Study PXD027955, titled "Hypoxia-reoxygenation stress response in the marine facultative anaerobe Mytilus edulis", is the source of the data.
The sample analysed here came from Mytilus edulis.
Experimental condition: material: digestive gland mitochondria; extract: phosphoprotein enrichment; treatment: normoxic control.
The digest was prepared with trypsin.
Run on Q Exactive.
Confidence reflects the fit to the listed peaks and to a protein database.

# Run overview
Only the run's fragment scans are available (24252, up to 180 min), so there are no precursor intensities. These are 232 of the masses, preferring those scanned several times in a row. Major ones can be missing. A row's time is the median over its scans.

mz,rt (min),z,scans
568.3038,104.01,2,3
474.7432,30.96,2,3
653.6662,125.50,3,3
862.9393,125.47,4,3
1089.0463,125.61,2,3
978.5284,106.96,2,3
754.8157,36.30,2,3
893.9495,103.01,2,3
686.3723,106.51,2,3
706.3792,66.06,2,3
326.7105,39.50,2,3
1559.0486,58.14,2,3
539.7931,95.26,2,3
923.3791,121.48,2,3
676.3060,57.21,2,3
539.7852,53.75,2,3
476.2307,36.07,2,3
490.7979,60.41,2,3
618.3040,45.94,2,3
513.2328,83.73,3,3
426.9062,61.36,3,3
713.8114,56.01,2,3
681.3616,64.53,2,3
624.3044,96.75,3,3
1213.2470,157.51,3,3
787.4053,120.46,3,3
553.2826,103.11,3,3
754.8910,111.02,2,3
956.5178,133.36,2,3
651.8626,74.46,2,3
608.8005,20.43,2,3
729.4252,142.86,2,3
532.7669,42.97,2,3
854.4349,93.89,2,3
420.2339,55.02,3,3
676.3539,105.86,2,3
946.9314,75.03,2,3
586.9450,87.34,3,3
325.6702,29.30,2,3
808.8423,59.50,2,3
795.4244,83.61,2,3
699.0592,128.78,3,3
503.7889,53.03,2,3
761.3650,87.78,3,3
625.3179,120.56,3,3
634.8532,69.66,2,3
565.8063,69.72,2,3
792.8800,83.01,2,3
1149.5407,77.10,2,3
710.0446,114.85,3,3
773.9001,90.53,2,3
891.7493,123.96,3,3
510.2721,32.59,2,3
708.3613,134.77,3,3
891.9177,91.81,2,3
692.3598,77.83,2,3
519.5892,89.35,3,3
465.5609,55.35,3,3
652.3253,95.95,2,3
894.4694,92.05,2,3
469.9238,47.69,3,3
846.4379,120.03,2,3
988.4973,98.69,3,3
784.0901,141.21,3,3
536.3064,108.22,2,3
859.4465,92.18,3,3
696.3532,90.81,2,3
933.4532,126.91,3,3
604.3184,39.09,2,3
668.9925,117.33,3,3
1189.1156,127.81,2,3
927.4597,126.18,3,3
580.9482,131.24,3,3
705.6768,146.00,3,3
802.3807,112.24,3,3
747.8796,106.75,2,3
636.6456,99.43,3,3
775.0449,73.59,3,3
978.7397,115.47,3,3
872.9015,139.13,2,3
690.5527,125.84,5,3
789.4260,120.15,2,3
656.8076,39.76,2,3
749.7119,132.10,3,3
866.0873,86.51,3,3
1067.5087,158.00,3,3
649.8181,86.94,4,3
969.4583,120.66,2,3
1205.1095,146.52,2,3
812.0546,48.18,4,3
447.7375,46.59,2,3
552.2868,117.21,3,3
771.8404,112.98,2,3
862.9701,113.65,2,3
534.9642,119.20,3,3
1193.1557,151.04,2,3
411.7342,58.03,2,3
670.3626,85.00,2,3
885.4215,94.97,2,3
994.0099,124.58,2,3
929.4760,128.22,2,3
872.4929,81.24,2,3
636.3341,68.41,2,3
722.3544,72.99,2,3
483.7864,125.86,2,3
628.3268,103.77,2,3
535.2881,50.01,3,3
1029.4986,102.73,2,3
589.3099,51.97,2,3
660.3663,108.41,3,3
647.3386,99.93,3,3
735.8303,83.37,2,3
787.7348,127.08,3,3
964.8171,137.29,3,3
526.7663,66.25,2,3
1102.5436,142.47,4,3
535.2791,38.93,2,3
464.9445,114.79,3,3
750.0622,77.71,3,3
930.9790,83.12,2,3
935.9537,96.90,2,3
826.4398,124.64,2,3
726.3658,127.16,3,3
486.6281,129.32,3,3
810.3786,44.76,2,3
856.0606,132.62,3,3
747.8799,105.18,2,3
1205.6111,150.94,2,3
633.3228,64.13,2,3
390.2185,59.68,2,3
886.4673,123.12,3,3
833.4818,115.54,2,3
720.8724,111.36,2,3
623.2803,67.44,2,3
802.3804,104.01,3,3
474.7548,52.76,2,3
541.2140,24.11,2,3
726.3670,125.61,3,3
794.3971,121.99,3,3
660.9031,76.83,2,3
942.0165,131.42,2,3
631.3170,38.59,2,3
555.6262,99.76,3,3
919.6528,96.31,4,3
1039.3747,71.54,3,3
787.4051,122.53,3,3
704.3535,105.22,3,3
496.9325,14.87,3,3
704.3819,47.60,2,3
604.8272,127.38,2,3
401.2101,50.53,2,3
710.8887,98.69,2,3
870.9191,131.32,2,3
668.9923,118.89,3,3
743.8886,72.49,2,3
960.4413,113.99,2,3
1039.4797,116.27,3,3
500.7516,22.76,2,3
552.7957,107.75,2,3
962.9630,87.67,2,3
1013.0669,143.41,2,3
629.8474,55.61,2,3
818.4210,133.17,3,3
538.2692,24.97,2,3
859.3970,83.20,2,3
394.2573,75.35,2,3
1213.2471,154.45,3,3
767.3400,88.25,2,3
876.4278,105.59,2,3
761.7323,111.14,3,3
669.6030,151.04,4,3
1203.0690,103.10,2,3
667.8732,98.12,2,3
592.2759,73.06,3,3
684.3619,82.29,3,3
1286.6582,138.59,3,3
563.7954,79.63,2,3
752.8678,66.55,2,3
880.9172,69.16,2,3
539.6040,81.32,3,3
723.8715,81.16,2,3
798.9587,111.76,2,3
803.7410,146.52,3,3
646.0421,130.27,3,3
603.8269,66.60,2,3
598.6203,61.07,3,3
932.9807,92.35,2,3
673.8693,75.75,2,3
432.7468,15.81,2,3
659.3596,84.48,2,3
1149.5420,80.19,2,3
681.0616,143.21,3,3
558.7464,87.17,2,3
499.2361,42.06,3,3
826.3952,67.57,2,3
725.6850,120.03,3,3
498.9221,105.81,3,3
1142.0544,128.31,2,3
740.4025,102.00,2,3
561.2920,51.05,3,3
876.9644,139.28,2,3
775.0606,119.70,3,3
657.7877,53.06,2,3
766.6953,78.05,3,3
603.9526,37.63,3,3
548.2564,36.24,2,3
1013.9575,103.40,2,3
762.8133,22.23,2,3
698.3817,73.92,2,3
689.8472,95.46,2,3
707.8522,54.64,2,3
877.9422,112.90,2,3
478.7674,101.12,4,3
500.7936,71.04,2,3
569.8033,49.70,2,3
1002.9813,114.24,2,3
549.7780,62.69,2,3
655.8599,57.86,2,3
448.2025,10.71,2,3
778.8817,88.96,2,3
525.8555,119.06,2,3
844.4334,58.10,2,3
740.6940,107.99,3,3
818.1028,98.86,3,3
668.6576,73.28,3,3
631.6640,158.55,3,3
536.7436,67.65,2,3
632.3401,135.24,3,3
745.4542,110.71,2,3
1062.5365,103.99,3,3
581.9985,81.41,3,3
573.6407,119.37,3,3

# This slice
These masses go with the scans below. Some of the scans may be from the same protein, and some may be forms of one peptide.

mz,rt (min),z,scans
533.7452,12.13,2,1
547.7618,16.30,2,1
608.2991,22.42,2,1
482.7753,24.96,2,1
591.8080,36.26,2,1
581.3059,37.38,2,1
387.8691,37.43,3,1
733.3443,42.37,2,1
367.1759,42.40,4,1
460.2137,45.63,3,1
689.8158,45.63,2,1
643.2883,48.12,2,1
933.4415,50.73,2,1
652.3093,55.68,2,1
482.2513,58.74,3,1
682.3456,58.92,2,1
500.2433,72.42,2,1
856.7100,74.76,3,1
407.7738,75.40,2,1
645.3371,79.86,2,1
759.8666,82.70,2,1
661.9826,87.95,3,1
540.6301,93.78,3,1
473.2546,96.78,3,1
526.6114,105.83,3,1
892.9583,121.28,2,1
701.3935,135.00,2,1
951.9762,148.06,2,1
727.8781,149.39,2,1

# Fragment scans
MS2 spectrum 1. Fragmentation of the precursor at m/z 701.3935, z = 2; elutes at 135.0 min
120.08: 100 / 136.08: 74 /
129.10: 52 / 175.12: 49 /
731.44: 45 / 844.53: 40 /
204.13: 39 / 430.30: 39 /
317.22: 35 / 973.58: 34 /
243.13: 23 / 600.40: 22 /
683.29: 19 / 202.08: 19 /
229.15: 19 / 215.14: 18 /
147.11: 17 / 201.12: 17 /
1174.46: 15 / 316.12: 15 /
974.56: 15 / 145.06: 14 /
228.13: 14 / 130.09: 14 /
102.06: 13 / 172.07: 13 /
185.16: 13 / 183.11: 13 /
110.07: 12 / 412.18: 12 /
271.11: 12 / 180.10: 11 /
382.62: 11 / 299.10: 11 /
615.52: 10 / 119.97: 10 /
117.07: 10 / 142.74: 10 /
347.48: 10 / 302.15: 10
What it could be:
1. SGGNLEIMGLLLGK [99%]
Assigned peaks:
102.06 imm E
117.07 a(2)
129.10 y(1)-H2O
130.09 y(1)-NH3
145.06 b(2)
147.11 y(1)
202.08 b(3)
204.13 y(2)
299.10 b(4)-NH3
302.15 internal-IMG
316.12 b(4)
317.22 y(3)
412.18 b(5)-NH3
430.30 y(4)
600.40 y(6)
731.44 y(7)
844.53 y(8)
973.58 y(9)

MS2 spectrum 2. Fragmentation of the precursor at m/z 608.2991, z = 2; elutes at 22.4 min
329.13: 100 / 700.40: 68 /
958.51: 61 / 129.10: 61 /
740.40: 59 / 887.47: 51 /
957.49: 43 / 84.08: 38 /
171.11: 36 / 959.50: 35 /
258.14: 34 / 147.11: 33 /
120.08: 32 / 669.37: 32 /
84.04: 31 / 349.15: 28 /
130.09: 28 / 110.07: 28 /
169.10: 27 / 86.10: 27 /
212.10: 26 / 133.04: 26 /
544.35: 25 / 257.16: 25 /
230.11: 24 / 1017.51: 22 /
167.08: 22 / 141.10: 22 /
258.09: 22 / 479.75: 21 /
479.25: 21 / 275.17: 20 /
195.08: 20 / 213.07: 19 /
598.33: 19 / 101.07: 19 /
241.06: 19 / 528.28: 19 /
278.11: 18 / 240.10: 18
What it could be:
1. C[Carbamidomethyl]PAFAASHVQK [99%]
Assigned peaks:
84.04 imm Q-NH3
84.08 imm K-NH3
101.07 imm Q
110.07 imm H
120.08 imm F
129.10 y(1)-H2O
130.09 y(1)-NH3
133.04 a(1)
141.10 internal-PA-CO
147.11 y(1)
169.10 internal-PA
212.10 internal-AAS-H2O
230.11 internal-AAS
257.16 y(2)-H2O
258.09 b(2)
258.14 y(2)-NH3
275.17 y(2)
329.13 b(3)
479.75 y(9)++
528.28 y(10)++
598.33 y(5)
669.37 y(6)
740.40 y(7)
887.47 y(8)
958.51 y(9)

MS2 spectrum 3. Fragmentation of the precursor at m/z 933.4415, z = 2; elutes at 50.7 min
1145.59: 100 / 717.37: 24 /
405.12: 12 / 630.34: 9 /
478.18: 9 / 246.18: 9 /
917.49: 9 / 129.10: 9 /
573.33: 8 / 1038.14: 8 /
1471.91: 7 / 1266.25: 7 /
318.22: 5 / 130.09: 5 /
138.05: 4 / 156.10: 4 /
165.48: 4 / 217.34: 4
What it could be:
1. STSSDDKPMSISGPTEVK [90%]
Assigned peaks:
129.10 y(1)-H2O
130.09 y(1)-NH3
246.18 y(2)
405.12 internal-SSDD
478.18 b(5)
573.33 y(5)
630.34 y(6)
717.37 y(7)
917.49 y(9)
1145.59 y(11)

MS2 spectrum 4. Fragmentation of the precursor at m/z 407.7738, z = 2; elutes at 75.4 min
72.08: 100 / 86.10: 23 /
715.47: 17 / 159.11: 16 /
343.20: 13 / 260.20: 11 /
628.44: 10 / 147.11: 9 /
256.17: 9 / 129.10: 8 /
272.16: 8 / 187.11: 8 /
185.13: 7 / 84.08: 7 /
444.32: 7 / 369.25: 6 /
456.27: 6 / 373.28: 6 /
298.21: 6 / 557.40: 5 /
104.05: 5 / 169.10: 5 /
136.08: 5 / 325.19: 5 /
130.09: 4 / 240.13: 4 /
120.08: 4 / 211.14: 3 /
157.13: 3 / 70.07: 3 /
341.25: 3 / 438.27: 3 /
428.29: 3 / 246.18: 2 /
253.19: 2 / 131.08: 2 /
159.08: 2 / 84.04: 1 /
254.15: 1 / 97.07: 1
What it could be:
1. VSALALLK [99%]
Assigned peaks:
72.08 imm V
84.08 imm K-NH3
86.10 imm L/I
129.10 y(1)-H2O
130.09 y(1)-NH3
131.08 internal-SA-CO
147.11 y(1)
157.13 internal-AL-CO
159.08 internal-SA
159.11 a(2)
169.10 b(2)-H2O
185.13 internal-AL
187.11 b(2)
240.13 b(3)-H2O
254.15 internal-SAL-H2O
256.17 internal-ALA
260.20 y(2)
272.16 internal-SAL
298.21 internal-LAL
343.20 internal-SALA
369.25 internal-ALAL
373.28 y(3)
444.32 y(4)
557.40 y(5)
628.44 y(6)
715.47 y(7)

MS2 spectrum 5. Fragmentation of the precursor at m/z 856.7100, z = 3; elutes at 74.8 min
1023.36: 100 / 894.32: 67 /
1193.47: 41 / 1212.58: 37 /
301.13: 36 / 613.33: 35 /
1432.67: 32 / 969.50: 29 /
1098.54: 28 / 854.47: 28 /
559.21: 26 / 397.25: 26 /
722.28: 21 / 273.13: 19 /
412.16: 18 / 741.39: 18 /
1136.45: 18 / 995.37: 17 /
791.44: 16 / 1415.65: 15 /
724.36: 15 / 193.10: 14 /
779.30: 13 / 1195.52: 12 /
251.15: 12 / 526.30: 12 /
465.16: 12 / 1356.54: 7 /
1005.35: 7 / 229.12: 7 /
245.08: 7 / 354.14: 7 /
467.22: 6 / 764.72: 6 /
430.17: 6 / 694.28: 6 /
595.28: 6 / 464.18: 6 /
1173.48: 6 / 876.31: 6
What it could be:
1. HYEEYGDEIGYNEDLQSEHIK [99%]
Assigned peaks:
229.12 internal-DL
245.08 internal-DE
251.15 internal-HI
273.13 a(2)
301.13 b(2)
354.14 internal-SEH
397.25 y(3)
412.16 b(3)-H2O
430.17 b(3)
465.16 internal-EYGD
467.22 internal-SEHI
526.30 y(4)
559.21 b(4)
613.33 y(5)
694.28 a(5)
722.28 b(5)
724.36 y(6)-NH3
741.39 y(6)
779.30 b(6)
854.47 y(7)
876.31 b(7)-H2O
894.32 b(7)
969.50 y(8)
995.37 a(8)
1005.35 b(8)-H2O
1023.36 b(8)
1098.54 y(9)
1136.45 b(9)
1193.47 b(10)
1212.58 y(10)
1356.54 b(11)
1415.65 y(12)-NH3
1432.67 y(12)

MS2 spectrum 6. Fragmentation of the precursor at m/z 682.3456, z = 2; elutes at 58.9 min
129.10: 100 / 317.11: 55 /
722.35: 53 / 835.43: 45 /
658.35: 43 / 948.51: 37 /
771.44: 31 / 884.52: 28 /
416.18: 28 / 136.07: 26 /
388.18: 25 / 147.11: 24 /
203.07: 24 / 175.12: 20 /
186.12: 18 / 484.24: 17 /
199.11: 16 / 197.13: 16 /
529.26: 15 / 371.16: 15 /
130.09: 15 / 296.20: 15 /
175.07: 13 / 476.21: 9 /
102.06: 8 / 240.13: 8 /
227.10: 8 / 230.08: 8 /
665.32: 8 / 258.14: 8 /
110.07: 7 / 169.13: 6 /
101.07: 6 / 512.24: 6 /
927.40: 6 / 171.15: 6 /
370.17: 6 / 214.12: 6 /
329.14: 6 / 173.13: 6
What it could be:
1. SDNVLLGM[Oxidation]NGTVK [99%]
Assigned peaks:
129.10 y(1)-H2O
130.09 y(1)-NH3
147.11 y(1)
175.07 a(2)
186.12 internal-NV-CO
203.07 b(2)
214.12 internal-NV
230.08 internal-DN
240.13 internal-GTV-H2O
258.14 internal-GTV
317.11 b(3)
329.14 internal-DNV
388.18 a(4)
416.18 b(4)
512.24 b(5)-NH3
529.26 b(5)
658.35 y(7)-CH4SO
665.32 y(6)
722.35 y(7)
835.43 y(8)
884.52 y(9)-CH4SO
948.51 y(9)

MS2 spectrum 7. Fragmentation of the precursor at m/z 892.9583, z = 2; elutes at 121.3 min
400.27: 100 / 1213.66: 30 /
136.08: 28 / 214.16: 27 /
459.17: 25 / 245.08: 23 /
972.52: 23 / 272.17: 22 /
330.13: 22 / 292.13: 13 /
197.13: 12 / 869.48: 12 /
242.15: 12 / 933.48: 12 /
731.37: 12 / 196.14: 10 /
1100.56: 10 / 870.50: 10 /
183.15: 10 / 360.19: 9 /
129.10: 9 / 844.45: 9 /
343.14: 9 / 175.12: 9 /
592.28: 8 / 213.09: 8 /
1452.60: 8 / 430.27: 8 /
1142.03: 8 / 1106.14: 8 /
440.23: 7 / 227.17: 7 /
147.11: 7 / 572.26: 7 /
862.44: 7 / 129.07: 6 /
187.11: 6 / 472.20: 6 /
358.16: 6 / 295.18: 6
What it could be:
1. DVDEILQQLSEDPRK [99%]
Assigned peaks:
129.10 y(1)-H2O
147.11 y(1)
187.11 a(2)
213.09 internal-DP
214.16 internal-LQ-CO
227.17 internal-IL
242.15 internal-LQ
245.08 internal-DE
330.13 b(3)
358.16 internal-DEI
400.27 y(3)
459.17 b(4)
572.26 b(5)
731.37 y(6)
844.45 y(7)
972.52 y(8)
1100.56 y(9)
1213.66 y(10)

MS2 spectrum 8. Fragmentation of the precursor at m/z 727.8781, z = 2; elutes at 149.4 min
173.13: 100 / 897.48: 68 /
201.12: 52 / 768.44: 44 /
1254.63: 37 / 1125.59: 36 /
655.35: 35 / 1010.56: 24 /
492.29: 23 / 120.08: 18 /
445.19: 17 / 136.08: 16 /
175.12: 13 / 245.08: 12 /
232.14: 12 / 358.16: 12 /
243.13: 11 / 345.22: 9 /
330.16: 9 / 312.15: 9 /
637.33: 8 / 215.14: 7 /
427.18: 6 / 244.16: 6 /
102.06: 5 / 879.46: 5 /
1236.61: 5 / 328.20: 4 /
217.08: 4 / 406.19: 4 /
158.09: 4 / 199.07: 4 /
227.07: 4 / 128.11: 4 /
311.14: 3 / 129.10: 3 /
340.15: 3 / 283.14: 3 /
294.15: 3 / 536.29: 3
What it could be:
1. SLEDIELYFLGR [99%]
Assigned peaks:
102.06 imm E
120.08 imm F
136.08 imm Y
158.09 y(1)-NH3
173.13 a(2)
175.12 y(1)
201.12 b(2)
215.14 internal-LE-CO
217.08 internal-ED-CO
227.07 internal-ED-H2O
232.14 y(2)
243.13 internal-LE
245.08 internal-ED
283.14 internal-YF-CO
311.14 internal-YF
312.15 b(3)-H2O
328.20 y(3)-NH3
330.16 b(3)
340.15 internal-LED-H2O
345.22 y(3)
358.16 internal-LED
406.19 internal-ELY
427.18 b(4)-H2O
445.19 b(4)
492.29 y(4)
655.35 y(5)
768.44 y(6)
879.46 y(7)-H2O
897.48 y(7)
1010.56 y(8)
1125.59 y(9)
1236.61 y(10)-H2O
1254.63 y(10)

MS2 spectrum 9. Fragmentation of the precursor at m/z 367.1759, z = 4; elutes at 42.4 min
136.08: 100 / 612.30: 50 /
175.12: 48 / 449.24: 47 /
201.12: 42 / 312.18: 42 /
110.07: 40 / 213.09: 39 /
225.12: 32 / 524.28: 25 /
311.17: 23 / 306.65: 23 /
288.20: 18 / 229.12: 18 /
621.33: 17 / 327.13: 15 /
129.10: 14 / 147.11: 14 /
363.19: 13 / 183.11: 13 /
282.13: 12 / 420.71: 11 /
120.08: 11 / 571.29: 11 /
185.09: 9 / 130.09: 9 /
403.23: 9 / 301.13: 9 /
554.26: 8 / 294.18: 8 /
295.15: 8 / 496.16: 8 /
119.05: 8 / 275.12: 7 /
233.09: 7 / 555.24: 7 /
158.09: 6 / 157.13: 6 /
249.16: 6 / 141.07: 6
What it could be:
1. LDPDNADIYHHR [99%]
Assigned peaks:
110.07 imm H
136.08 imm Y
158.09 y(1)-NH3
175.12 y(1)
185.09 internal-DP-CO
201.12 a(2)
213.09 internal-DP
225.12 y(3)++
229.12 b(2)
275.12 internal-HH
295.15 y(2)-NH3
301.13 internal-YH
306.65 y(4)++
312.18 y(2)
327.13 internal-PDN
363.19 y(5)++
420.71 y(6)++
449.24 y(3)
555.24 b(5)
612.30 y(4)

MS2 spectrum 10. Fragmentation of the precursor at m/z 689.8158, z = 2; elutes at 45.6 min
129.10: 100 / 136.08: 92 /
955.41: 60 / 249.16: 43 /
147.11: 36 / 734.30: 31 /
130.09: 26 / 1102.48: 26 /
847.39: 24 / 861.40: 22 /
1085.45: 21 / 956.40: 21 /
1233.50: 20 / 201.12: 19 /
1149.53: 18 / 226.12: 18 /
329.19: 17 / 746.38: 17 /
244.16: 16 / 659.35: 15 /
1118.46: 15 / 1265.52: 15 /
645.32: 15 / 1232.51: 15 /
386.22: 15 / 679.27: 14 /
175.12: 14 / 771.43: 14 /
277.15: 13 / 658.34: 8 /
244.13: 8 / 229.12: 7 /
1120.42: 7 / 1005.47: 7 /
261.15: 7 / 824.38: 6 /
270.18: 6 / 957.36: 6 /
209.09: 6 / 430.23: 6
What it could be:
1. LYYDREDYNK [99%]
Assigned peaks:
129.10 y(1)-H2O
130.09 y(1)-NH3
136.08 imm Y
147.11 y(1)
244.13 y(2)-NH3
249.16 a(2)
261.15 y(2)
277.15 b(2)
824.38 y(6)
955.41 b(7)
1085.45 y(8)-NH3
1102.48 y(8)
1118.46 b(8)
1232.51 b(9)
1233.50 b(9) 13C
1265.52 y(9)

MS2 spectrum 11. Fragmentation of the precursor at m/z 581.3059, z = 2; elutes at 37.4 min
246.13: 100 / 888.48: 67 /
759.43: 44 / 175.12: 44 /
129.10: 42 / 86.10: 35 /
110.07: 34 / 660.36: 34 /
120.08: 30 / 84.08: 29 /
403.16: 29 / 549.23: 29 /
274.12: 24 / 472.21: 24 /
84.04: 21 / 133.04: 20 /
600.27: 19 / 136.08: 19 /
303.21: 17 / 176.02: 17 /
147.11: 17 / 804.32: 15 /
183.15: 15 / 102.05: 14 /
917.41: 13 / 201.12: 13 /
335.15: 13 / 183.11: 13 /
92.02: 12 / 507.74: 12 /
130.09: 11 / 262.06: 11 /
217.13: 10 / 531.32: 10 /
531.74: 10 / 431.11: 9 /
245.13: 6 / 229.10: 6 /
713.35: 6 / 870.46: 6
What it could be:
1. C[Carbamidomethyl]LEVEVEKR [90%]
Assigned peaks:
84.04 imm E-H2O
84.08 imm K-NH3
86.10 imm L/I
102.05 imm E
133.04 a(1)
175.12 y(1)
246.13 a(2)
274.12 b(2)
303.21 y(2)
403.16 b(3)
531.32 y(4)
660.36 y(5)
759.43 y(6)
870.46 y(7)-H2O
888.48 y(7)

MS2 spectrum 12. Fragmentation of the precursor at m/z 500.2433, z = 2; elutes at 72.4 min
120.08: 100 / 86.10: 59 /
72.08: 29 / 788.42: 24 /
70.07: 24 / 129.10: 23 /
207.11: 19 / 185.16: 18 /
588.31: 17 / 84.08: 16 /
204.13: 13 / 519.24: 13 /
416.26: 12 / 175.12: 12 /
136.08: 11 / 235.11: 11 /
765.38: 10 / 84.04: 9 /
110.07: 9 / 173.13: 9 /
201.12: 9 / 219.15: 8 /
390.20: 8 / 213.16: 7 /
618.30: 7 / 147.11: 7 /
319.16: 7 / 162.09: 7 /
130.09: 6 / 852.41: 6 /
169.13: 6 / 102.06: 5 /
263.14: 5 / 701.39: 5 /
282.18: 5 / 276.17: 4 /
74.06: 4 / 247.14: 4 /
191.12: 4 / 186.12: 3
What it could be:
1. FSFVEADGK [99%]
Assigned peaks:
72.08 imm V
84.04 imm E-H2O
84.08 imm K-NH3
102.06 imm E
120.08 imm F
129.10 y(1)-H2O
130.09 y(1)-NH3
147.11 y(1)
186.12 y(2)-H2O
204.13 y(2)
207.11 a(2)
219.15 internal-FV-CO
235.11 b(2)
247.14 internal-FV
319.16 y(3)
390.20 y(4)
519.24 y(5)
618.30 y(6)
765.38 y(7)
852.41 y(8)
Probably co-isolated: VLSIGDGIAR [z=2] - y(1) 175.12, b(2) 213.16, y(4) 416.26, y(6) 588.31, y(7) 701.39, y(8) 788.42

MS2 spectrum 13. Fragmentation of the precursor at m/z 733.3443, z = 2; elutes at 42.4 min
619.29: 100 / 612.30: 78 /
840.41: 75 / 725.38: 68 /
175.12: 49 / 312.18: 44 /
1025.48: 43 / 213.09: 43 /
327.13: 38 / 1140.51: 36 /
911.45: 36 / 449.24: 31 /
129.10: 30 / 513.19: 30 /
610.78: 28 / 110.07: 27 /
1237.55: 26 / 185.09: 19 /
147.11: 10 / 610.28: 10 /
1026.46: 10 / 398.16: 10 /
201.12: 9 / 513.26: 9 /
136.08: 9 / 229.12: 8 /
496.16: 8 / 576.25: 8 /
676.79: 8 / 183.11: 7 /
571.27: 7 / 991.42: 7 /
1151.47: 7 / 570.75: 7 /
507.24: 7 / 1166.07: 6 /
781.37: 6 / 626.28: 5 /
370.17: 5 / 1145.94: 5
The same neutral mass as scan 9, at another charge and at about the same time. The peaks in common include that scan's b(2), y(1), y(2), y(3) and y(4).
What it could be:
1. LDPDNADIYHHR [99%]
Assigned peaks:
110.07 imm H
136.08 imm Y
175.12 y(1)
185.09 internal-DP-CO
201.12 a(2)
213.09 internal-DP
229.12 b(2)
312.18 y(2)
327.13 internal-PDN
398.16 internal-PDNA
449.24 y(3)
513.19 internal-PDNAD
570.75 y(9)++
610.28 y(10)-H2O++
610.78 y(10)-NH3++
612.30 y(4)
619.29 y(10)++
626.28 b(6)
676.79 y(11)++
725.38 y(5)
840.41 y(6)
911.45 y(7)
1025.48 y(8)
1140.51 y(9)
1237.55 y(10)

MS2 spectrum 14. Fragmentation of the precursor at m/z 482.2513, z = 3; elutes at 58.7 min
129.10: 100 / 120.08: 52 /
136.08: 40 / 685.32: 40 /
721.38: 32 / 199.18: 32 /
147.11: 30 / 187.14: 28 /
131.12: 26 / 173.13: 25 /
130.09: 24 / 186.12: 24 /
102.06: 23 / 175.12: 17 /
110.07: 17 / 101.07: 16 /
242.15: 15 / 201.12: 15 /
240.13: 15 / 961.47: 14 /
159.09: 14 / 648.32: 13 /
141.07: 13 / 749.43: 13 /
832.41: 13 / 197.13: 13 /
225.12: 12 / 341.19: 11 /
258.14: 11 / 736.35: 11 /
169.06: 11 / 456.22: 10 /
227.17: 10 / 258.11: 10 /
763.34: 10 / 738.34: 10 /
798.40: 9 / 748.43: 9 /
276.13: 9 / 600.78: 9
What it could be:
1. ILQEYITQDGHK [99%]
Assigned peaks:
101.07 imm Q
102.06 imm E
110.07 imm H
129.10 y(1)-H2O
130.09 y(1)-NH3
136.08 imm Y
147.11 y(1)
199.18 a(2)
227.17 b(2)
341.19 y(3)
456.22 y(4)
600.78 y(10)-H2O++
685.32 y(6)
798.40 y(7)
961.47 y(8)

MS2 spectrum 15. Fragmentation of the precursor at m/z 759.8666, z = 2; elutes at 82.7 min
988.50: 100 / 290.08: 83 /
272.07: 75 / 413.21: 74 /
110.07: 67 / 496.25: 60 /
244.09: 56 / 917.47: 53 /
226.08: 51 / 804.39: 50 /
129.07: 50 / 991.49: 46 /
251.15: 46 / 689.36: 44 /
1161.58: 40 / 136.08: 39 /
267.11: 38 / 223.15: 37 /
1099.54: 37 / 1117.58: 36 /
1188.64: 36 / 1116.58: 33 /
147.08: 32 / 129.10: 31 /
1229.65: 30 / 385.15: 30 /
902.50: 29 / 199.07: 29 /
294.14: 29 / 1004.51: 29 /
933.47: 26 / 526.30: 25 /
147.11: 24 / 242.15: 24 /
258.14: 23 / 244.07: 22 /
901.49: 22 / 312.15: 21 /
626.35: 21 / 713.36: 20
What it could be:
1. EC[Carbamidomethyl]LQALDYLHEK [99%]
Assigned peaks:
110.07 imm H
129.10 y(1)-H2O
136.08 imm Y
147.11 y(1)
223.15 internal-LH-CO
242.15 internal-LQ
251.15 internal-LH
258.14 y(2)-H2O
267.11 internal-HE
272.07 b(2)-H2O
290.08 b(2)
385.15 b(3)-H2O
413.21 y(3)
526.30 y(4)
689.36 y(5)
804.39 y(6)
917.47 y(7)
988.50 y(8)
1099.54 y(9)-NH3
1229.65 y(10)

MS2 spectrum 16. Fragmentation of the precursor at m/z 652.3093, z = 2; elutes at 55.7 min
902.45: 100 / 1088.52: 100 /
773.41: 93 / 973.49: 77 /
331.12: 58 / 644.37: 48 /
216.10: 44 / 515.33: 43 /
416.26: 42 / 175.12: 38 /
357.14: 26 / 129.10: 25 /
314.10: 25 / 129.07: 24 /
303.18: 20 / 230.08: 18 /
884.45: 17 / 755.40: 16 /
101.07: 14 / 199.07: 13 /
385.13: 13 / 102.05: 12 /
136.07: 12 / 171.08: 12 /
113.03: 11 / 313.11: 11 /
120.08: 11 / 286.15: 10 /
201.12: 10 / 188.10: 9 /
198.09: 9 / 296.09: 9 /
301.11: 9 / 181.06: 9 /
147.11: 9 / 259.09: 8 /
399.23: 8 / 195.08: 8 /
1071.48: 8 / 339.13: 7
What it could be:
1. TNDAEEEVLQR [99%]
Assigned peaks:
101.07 imm Q
102.05 imm E
175.12 y(1)
188.10 a(2)
198.09 b(2)-H2O
199.07 b(2)-NH3
216.10 b(2)
230.08 internal-ND
259.09 internal-EE
286.15 y(2)-NH3
301.11 internal-NDA
303.18 y(2)
313.11 b(3)-H2O
314.10 b(3)-NH3
331.12 b(3)
385.13 b(4)-NH3
399.23 y(3)-NH3
416.26 y(3)
515.33 y(4)
644.37 y(5)
755.40 y(6)-H2O
773.41 y(6)
884.45 y(7)-H2O
902.45 y(7)
973.49 y(8)
1071.48 y(9)-NH3
1088.52 y(9)

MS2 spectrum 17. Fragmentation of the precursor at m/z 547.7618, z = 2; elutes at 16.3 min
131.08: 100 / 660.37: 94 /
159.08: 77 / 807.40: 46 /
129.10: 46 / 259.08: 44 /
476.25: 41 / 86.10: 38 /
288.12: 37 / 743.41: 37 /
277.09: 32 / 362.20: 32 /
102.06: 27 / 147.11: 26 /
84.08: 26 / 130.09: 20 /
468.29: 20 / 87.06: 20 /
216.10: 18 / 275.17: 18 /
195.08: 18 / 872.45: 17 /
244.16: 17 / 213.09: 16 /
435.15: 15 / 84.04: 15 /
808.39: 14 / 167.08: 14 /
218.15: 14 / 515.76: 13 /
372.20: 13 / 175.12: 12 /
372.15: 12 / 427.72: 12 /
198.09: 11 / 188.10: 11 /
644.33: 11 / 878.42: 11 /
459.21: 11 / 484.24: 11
What it could be:
1. SAEM[Oxidation]IANSGAK [99%]
Assigned peaks:
84.04 imm E-H2O
84.08 imm K-NH3
86.10 imm L/I
87.06 imm N
102.06 imm E
129.10 y(1)-H2O
130.09 y(1)-NH3
131.08 a(2)
147.11 y(1)
159.08 b(2)
198.09 internal-SGA-H2O
216.10 internal-SGA
218.15 y(2)
259.08 internal-EM[Oxidation]-H2O
275.17 y(3)
277.09 internal-EM[Oxidation]
288.12 b(3)
362.20 y(4)
435.15 b(4)
476.25 y(5)
660.37 y(7)
743.41 y(8)-CH4SO
807.40 y(8)
872.45 y(9)-CH4SO

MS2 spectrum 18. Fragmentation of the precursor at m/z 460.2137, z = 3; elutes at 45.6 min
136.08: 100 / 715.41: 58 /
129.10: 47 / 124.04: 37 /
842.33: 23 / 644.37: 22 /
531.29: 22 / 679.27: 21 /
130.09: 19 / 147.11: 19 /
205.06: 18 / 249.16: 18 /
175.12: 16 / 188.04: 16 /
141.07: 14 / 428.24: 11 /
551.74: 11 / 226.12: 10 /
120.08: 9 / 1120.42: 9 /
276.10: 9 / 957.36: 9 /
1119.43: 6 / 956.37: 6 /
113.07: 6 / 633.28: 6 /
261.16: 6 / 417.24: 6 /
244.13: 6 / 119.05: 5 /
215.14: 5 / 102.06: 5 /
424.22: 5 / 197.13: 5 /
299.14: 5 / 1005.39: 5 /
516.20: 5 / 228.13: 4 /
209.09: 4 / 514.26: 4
What it could be:
1. LYYDREDYNK [99%]
Assigned peaks:
102.06 imm E
129.10 y(1)-H2O
130.09 y(1)-NH3
136.08 imm Y
147.11 y(1)
244.13 y(2)-NH3
249.16 a(2)
261.16 y(2)
424.22 y(3)
516.20 internal-DRED
551.74 y(8)++
633.28 y(9)++

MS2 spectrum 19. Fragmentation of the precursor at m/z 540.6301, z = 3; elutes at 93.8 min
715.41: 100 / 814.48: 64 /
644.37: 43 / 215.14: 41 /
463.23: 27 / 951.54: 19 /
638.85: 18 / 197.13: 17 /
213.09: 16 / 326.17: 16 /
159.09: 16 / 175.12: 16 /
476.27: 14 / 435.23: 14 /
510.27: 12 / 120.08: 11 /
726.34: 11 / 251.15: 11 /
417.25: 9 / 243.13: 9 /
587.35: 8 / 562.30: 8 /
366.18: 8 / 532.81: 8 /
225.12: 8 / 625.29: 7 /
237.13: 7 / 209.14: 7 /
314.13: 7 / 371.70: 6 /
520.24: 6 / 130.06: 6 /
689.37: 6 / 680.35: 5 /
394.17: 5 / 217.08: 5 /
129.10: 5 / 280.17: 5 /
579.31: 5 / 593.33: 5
What it could be:
1. ELTPDLHVAGGLIER [99%]
Assigned peaks:
175.12 y(1)
209.14 internal-HV-CO
213.09 internal-PD
215.14 a(2)
225.12 b(2)-H2O
237.13 internal-HV
243.13 b(2)
251.15 internal-LH
314.13 internal-TPD
326.17 b(3)-H2O
366.18 internal-DLH
417.25 y(3)
463.23 internal-PDLH
476.27 y(9)++
532.81 y(10)++
562.30 internal-PDLHV
587.35 y(5)
638.85 y(12)++
644.37 y(6)
689.37 y(13)++
715.41 y(7)
814.48 y(8)
951.54 y(9)

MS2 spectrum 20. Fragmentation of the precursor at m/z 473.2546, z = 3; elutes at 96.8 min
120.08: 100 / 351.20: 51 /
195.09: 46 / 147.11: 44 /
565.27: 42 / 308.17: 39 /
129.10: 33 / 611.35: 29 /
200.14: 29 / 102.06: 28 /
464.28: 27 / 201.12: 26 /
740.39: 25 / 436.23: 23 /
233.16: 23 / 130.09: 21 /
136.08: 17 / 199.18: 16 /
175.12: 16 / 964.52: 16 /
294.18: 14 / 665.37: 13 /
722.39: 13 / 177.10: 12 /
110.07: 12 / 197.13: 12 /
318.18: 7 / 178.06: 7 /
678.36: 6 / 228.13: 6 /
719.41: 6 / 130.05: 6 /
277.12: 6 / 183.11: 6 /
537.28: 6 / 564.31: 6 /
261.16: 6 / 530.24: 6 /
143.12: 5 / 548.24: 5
What it could be:
1. GHLQELEFIGFK [99%]
Assigned peaks:
102.06 imm E
110.07 imm H
120.08 imm F
129.10 y(1)-H2O
130.09 y(1)-NH3
147.11 y(1)
195.09 b(2)
233.16 internal-FI-CO
261.16 internal-FI
277.12 internal-EF
294.18 y(2)
308.17 b(3)
318.18 internal-FIG
351.20 y(3)
436.23 b(4)
464.28 y(4)
537.28 a(5)
548.24 b(5)-NH3
565.27 b(5)
611.35 y(5)
678.36 b(6)
722.39 y(6)-H2O
740.39 y(6)
964.52 y(8)-H2O

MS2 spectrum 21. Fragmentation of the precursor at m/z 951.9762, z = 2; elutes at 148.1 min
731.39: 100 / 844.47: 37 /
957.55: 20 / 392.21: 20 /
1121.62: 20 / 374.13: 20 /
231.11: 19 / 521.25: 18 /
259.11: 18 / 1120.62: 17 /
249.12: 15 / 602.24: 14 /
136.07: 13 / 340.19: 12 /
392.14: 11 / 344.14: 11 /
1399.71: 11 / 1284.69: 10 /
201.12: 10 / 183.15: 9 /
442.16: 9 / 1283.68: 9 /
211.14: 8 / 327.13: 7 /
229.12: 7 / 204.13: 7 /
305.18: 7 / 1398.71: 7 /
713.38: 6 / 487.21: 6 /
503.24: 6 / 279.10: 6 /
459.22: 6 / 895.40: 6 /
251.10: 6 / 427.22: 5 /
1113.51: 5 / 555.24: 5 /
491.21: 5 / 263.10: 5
What it could be:
1. EFDLDYYLLPIESTGK [99%]
Assigned peaks:
136.07 imm Y
183.15 internal-LP-CO
201.12 internal-DL-CO
204.13 y(2)
211.14 internal-LP
229.12 internal-DL
249.12 a(2)
251.10 internal-DY-CO
259.11 b(2)-H2O
263.10 internal-FD
279.10 internal-DY
305.18 y(3)
327.13 internal-YY
340.19 internal-PIE
344.14 internal-DLD
374.13 b(3)-H2O
392.14 b(3)
392.21 y(4)
427.22 internal-PIES
442.16 internal-DYY
487.21 b(4)-H2O
491.21 internal-FDLD
503.24 y(5)-H2O
521.25 y(5)
602.24 b(5)-H2O
713.38 y(7)-H2O
731.39 y(7)
844.47 y(8)
957.55 y(9)
1120.62 y(10)
1121.62 y(10) 13C
1283.68 y(11)
1284.69 y(11) 13C
1398.71 y(12)
1399.71 y(12) 13C

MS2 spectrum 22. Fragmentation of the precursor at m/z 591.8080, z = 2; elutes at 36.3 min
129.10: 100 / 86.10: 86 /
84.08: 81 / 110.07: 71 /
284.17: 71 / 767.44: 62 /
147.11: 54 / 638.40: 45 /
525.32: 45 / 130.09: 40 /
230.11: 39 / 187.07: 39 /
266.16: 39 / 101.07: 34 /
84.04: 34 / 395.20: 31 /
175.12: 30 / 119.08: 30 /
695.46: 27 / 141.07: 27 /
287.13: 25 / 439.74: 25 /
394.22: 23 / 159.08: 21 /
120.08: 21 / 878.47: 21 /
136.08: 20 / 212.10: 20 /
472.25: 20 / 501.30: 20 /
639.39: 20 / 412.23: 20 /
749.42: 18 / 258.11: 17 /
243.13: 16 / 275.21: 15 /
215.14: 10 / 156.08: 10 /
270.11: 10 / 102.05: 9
What it could be:
1. ADTQELLQHK [99%]
Assigned peaks:
84.04 imm E-H2O
84.08 imm K-NH3
86.10 imm L/I
101.07 imm Q
102.05 imm E
110.07 imm H
129.10 y(1)-H2O
130.09 y(1)-NH3
147.11 y(1)
159.08 a(2)
187.07 b(2)
212.10 internal-TQ-H2O
215.14 internal-EL-CO
230.11 internal-TQ
243.13 internal-EL
258.11 internal-QE
266.16 y(2)-H2O
270.11 b(3)-H2O
284.17 y(2)
394.22 y(3)-H2O
395.20 y(3)-NH3
412.23 y(3)
439.74 y(7)-NH3++
525.32 y(4)
638.40 y(5)
749.42 y(6)-H2O
767.44 y(6)
878.47 y(7)-NH3

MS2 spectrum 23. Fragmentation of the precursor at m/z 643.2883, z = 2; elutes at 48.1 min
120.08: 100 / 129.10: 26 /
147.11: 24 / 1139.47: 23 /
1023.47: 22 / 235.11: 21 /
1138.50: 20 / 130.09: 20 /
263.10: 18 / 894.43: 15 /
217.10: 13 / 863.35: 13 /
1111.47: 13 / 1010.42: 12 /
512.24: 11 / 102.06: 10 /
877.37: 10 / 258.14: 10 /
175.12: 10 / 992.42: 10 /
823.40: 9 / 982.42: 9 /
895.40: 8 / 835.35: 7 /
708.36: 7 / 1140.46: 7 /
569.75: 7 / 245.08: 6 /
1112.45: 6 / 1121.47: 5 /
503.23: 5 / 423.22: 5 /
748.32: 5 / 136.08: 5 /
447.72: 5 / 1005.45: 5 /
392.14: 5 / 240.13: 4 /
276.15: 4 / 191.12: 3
What it could be:
1. FDEADREFEK [99%]
Assigned peaks:
102.06 imm E
120.08 imm F
129.10 y(1)-H2O
130.09 y(1)-NH3
147.11 y(1)
235.11 a(2)
245.08 internal-DE
258.14 y(2)-H2O
263.10 b(2)
276.15 y(2)
392.14 b(3)
423.22 y(3)
447.72 y(7)++
503.23 y(8)-H2O++
512.24 y(8)++
569.75 y(9)++
708.36 y(5)
823.40 y(6)
835.35 a(7)
863.35 b(7)
894.43 y(7)
982.42 a(8)
992.42 b(8)-H2O
1005.45 y(8)-H2O
1010.42 b(8)
1023.47 y(8)
1111.47 a(9)
1138.50 y(9)
1139.47 b(9)

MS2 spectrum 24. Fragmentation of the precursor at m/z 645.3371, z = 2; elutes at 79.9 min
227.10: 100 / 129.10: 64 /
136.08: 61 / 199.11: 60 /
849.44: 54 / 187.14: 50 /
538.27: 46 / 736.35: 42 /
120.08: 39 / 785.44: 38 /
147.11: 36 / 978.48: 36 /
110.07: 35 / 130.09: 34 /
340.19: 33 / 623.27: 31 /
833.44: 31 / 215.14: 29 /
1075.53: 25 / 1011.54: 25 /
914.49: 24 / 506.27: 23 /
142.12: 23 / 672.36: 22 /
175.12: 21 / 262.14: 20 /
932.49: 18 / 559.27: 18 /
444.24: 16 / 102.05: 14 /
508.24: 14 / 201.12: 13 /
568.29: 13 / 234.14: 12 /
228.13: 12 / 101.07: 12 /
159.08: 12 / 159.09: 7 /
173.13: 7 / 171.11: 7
What it could be:
1. ITPEIIDM[Oxidation]VDK [99%]
Assigned peaks:
102.05 imm E
129.10 y(1)-H2O
130.09 y(1)-NH3
147.11 y(1)
187.14 a(2)
215.14 b(2)
262.14 y(2)
340.19 internal-PEI
444.24 y(4)-CH4SO
506.27 y(9)-CH4SO++
508.24 y(4)
538.27 y(9)++
559.27 y(5)-CH4SO
568.29 internal-PEIID
623.27 y(5)
672.36 y(6)-CH4SO
736.35 y(6)
785.44 y(7)-CH4SO
849.44 y(7)
978.48 y(8)
1075.53 y(9)

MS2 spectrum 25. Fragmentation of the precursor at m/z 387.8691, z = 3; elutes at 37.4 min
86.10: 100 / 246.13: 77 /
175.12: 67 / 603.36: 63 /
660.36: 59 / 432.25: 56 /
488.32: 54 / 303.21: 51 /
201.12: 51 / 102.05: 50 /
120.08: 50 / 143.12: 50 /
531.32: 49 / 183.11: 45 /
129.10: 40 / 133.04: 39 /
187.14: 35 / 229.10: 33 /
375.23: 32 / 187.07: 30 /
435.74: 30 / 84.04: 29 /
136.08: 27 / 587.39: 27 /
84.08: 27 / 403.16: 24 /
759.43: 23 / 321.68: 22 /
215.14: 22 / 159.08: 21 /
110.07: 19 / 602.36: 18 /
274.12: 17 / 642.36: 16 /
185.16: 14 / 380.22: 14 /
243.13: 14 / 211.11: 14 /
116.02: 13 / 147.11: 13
The same neutral mass as scan 11, in a different charge state and at about the same time. The peaks in common include that scan's b(2), b(3), y(1), y(2), y(4), y(5) and y(6).
What it could be:
1. C[Carbamidomethyl]LEVEVEKR [99%]
Assigned peaks:
84.04 imm E-H2O
84.08 imm K-NH3
86.10 imm L/I
102.05 imm E
133.04 a(1)
175.12 y(1)
215.14 internal-LE-CO
243.13 internal-LE
246.13 a(2)
274.12 b(2)
303.21 y(2)
321.68 y(5)-H2O++
380.22 y(6)++
403.16 b(3)
432.25 y(3)
435.74 y(7)-H2O++
531.32 y(4)
642.36 y(5)-H2O
660.36 y(5)
759.43 y(6)

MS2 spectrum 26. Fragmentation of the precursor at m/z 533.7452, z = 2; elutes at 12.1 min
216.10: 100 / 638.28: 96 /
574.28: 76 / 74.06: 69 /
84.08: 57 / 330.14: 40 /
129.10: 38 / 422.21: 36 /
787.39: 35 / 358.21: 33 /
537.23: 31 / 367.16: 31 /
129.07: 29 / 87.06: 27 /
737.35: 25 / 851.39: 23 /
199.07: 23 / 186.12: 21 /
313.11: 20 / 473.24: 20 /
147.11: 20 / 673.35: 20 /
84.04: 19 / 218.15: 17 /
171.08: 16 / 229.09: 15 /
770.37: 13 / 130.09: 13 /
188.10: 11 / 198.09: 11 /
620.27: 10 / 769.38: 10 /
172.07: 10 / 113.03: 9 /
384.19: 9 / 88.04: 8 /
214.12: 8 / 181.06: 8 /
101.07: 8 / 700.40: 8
What it could be:
1. TNNVTDGM[Oxidation]AK [99%]
Assigned peaks:
74.06 a(1)
84.08 imm K-NH3
87.06 imm N
88.04 imm D
129.10 y(1)-H2O
130.09 y(1)-NH3
147.11 y(1)
186.12 internal-NV-CO
188.10 a(2)
198.09 b(2)-H2O
199.07 b(2)-NH3
214.12 internal-NV
216.10 b(2)
218.15 y(2)
229.09 internal-NN
313.11 b(3)-NH3
330.14 b(3)
358.21 y(4)-CH4SO
422.21 y(4)
473.24 y(5)-CH4SO
537.23 y(5)
574.28 y(6)-CH4SO
620.27 y(6)-H2O
638.28 y(6)
673.35 y(7)-CH4SO
737.35 y(7)
787.39 y(8)-CH4SO
851.39 y(8)

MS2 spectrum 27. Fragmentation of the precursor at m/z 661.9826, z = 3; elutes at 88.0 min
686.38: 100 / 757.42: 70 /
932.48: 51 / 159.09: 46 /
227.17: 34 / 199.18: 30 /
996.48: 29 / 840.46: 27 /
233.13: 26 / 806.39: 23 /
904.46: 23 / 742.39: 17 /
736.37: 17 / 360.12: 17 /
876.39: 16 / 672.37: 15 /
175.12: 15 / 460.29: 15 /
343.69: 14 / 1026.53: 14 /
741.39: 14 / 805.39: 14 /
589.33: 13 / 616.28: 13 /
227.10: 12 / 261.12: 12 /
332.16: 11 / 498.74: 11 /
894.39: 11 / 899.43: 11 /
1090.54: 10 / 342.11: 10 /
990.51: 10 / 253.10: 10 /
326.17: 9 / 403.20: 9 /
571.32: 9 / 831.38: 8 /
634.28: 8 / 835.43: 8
What it could be:
1. QTM[Oxidation]VGTPYWM[Oxidation]APEVVSR [99%]
Assigned peaks:
159.09 imm W
175.12 y(1)
227.10 internal-PE
233.13 internal-PY-CO
261.12 internal-PY
326.17 internal-PEV
343.69 y(6)++
360.12 b(3)-NH3
460.29 y(4)
571.32 y(5)-H2O
589.33 y(5)
616.28 b(6)-H2O
634.28 b(6)
686.38 y(6)
757.42 y(7)
840.46 y(8)-CH4SO
876.39 b(8)-H2O
904.46 y(8)
1026.53 y(9)-CH4SO
1090.54 y(9)

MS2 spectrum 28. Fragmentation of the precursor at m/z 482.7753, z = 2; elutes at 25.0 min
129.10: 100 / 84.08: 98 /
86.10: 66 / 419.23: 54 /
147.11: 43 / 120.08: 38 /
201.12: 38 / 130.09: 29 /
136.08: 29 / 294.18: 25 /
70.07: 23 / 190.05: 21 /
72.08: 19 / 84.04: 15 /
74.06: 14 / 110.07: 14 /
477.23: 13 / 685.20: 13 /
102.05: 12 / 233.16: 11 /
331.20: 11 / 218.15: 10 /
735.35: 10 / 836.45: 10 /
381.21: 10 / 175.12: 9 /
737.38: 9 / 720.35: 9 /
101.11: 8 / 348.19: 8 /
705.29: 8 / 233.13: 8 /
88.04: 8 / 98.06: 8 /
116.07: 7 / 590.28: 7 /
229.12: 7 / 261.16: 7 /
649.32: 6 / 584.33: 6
What it could be:
1. KVQDLYAK [99%]
Assigned peaks:
72.08 imm V
84.04 imm Q-NH3
84.08 imm K-NH3
86.10 imm L/I
88.04 imm D
101.11 a(1)
129.10 y(1)-H2O
130.09 y(1)-NH3
136.08 imm Y
147.11 y(1)
201.12 y(2)-NH3
218.15 y(2)
381.21 y(3)
584.33 b(5)
720.35 y(6)-NH3
737.38 y(6)
836.45 y(7)

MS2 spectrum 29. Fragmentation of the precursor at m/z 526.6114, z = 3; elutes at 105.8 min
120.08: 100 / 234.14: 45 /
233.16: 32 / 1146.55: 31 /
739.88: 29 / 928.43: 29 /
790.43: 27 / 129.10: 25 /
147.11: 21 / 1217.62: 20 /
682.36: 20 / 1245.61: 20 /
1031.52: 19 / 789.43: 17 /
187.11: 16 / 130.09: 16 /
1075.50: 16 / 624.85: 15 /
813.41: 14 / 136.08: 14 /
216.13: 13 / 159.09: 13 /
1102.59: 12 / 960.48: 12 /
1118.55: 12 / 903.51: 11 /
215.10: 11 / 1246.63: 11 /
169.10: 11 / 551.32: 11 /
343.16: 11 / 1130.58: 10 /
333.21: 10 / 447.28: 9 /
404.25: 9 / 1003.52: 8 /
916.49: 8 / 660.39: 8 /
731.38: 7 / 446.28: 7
What it could be:
1. VDDAIRDLEFAVSK [99%]
Assigned peaks:
120.08 imm F
129.10 y(1)-H2O
130.09 y(1)-NH3
147.11 y(1)
187.11 a(2)
215.10 b(2)
216.13 y(2)-H2O
234.14 y(2)
333.21 y(3)
404.25 y(4)
551.32 y(5)
624.85 y(11)++
682.36 y(12)++
739.88 y(13)++
1245.61 b(11)

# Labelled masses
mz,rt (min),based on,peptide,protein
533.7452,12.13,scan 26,TNNVTDGM[Oxidation]AK,non-specific serine/threonine protein kinase (A0A8S3VER9)
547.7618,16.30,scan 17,SAEM[Oxidation]IANSGAK,TOM70 (A0A8S3U2T2)
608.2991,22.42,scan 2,C[Carbamidomethyl]PAFAASHVQK,TOM70 (A0A8S3U2T2)
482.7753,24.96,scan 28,KVQDLYAK,Long-chain-fatty-acid--CoA ligase (A0A8S3U202)
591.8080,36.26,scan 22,ADTQELLQHK,non-specific serine/threonine protein kinase (A0A8S3VER9)
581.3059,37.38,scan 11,C[Carbamidomethyl]LEVEVEKR,non-specific serine/threonine protein kinase (A0A8S3VER9)
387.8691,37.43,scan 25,C[Carbamidomethyl]LEVEVEKR,non-specific serine/threonine protein kinase (A0A8S3VER9)
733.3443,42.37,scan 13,LDPDNADIYHHR,TOM70 (A0A8S3U2T2)
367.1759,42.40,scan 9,LDPDNADIYHHR,TOM70 (A0A8S3U2T2)
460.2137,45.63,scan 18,LYYDREDYNK,COP9 signalosome complex subunit 2 (A0A8S3Q247)
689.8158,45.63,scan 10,LYYDREDYNK,COP9 signalosome complex subunit 2 (A0A8S3Q247)
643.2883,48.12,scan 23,FDEADREFEK,TOM70 (A0A8S3U2T2)
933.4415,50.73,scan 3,STSSDDKPMSISGPTEVK,non-specific serine/threonine protein kinase (A0A8S3VER9)
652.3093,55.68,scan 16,TNDAEEEVLQR,non-specific serine/threonine protein kinase (A0A8S3VER9)
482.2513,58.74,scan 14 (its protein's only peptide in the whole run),ILQEYITQDGHK,AP1M (A0A8S3Q0U3) (rests on one peptide)
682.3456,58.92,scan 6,SDNVLLGM[Oxidation]NGTVK,non-specific serine/threonine protein kinase (A0A8S3VER9)
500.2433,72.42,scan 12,FSFVEADGK,Long-chain-fatty-acid--CoA ligase (A0A8S3U202)
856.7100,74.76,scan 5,HYEEYGDEIGYNEDLQSEHIK,Uncharacterized protein (A0A8S3TU63)
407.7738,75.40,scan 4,VSALALLK,COP9 signalosome complex subunit 5 (A0A8S3V759)
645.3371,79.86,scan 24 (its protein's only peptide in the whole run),ITPEIIDM[Oxidation]VDK,ACP6 (A0A8S3SM56) (rests on one peptide)
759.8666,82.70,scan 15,EC[Carbamidomethyl]LQALDYLHEK,non-specific serine/threonine protein kinase (A0A8S3VER9)
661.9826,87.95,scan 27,QTM[Oxidation]VGTPYWM[Oxidation]APEVVSR,non-specific serine/threonine protein kinase (A0A8S3VER9)
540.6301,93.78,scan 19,ELTPDLHVAGGLIER,Uncharacterized protein (A0A8S3TU63)
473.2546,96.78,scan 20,GHLQELEFIGFK,Uncharacterized protein (A0A8S3TU63)
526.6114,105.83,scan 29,VDDAIRDLEFAVSK,TOM70 (A0A8S3U2T2)
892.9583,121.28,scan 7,DVDEILQQLSEDPRK,Sperm-associated antigen 17 (A0A8S3TS66)
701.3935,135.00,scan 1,SGGNLEIMGLLLGK,COP9 signalosome complex subunit 5 (A0A8S3V759)
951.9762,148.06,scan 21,EFDLDYYLLPIESTGK,Uncharacterized protein (A0A8S3TU63)
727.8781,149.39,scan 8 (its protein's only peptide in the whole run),SLEDIELYFLGR,SLC2A8 (A0A8S3VKE2) (rests on one peptide)

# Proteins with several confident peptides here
- Scans 1 and 4: 2 peptides of COP9 signalosome complex subunit 5 (MEDL_62249, A0A8S3V759). These scans cover residues 54-61 and 68-81 of its 332 residues.
- Scans 2, 9, 13, 17, 23 and 29: 5 peptides of TOM70 (MEDL_47687, A0A8S3U2T2). These scans cover residues 49-60, 213-237, 245-255 and 293-302 of its 415 residues.
- Scans 3, 6, 11, 15, 16, 22, 25, 26 and 27: 8 peptides of non-specific serine/threonine protein kinase (MEDL_66138, A0A8S3VER9). These scans cover residues 23-40, 163-172, 180-190, 325-336, 345-357, 375-391 and 454-472 of its 496 residues.
- Scans 5, 19, 20 and 21: 4 peptides of Uncharacterized protein (MEDL_47423, A0A8S3TU63). These scans cover residues 59-73, 252-263 and 335-371 of its 459 residues.
- Scans 12 and 28: 2 peptides of Long-chain-fatty-acid--CoA ligase (MEDL_50360, A0A8S3U202). These scans cover residues 231-239 and 672-679 of its 682 residues.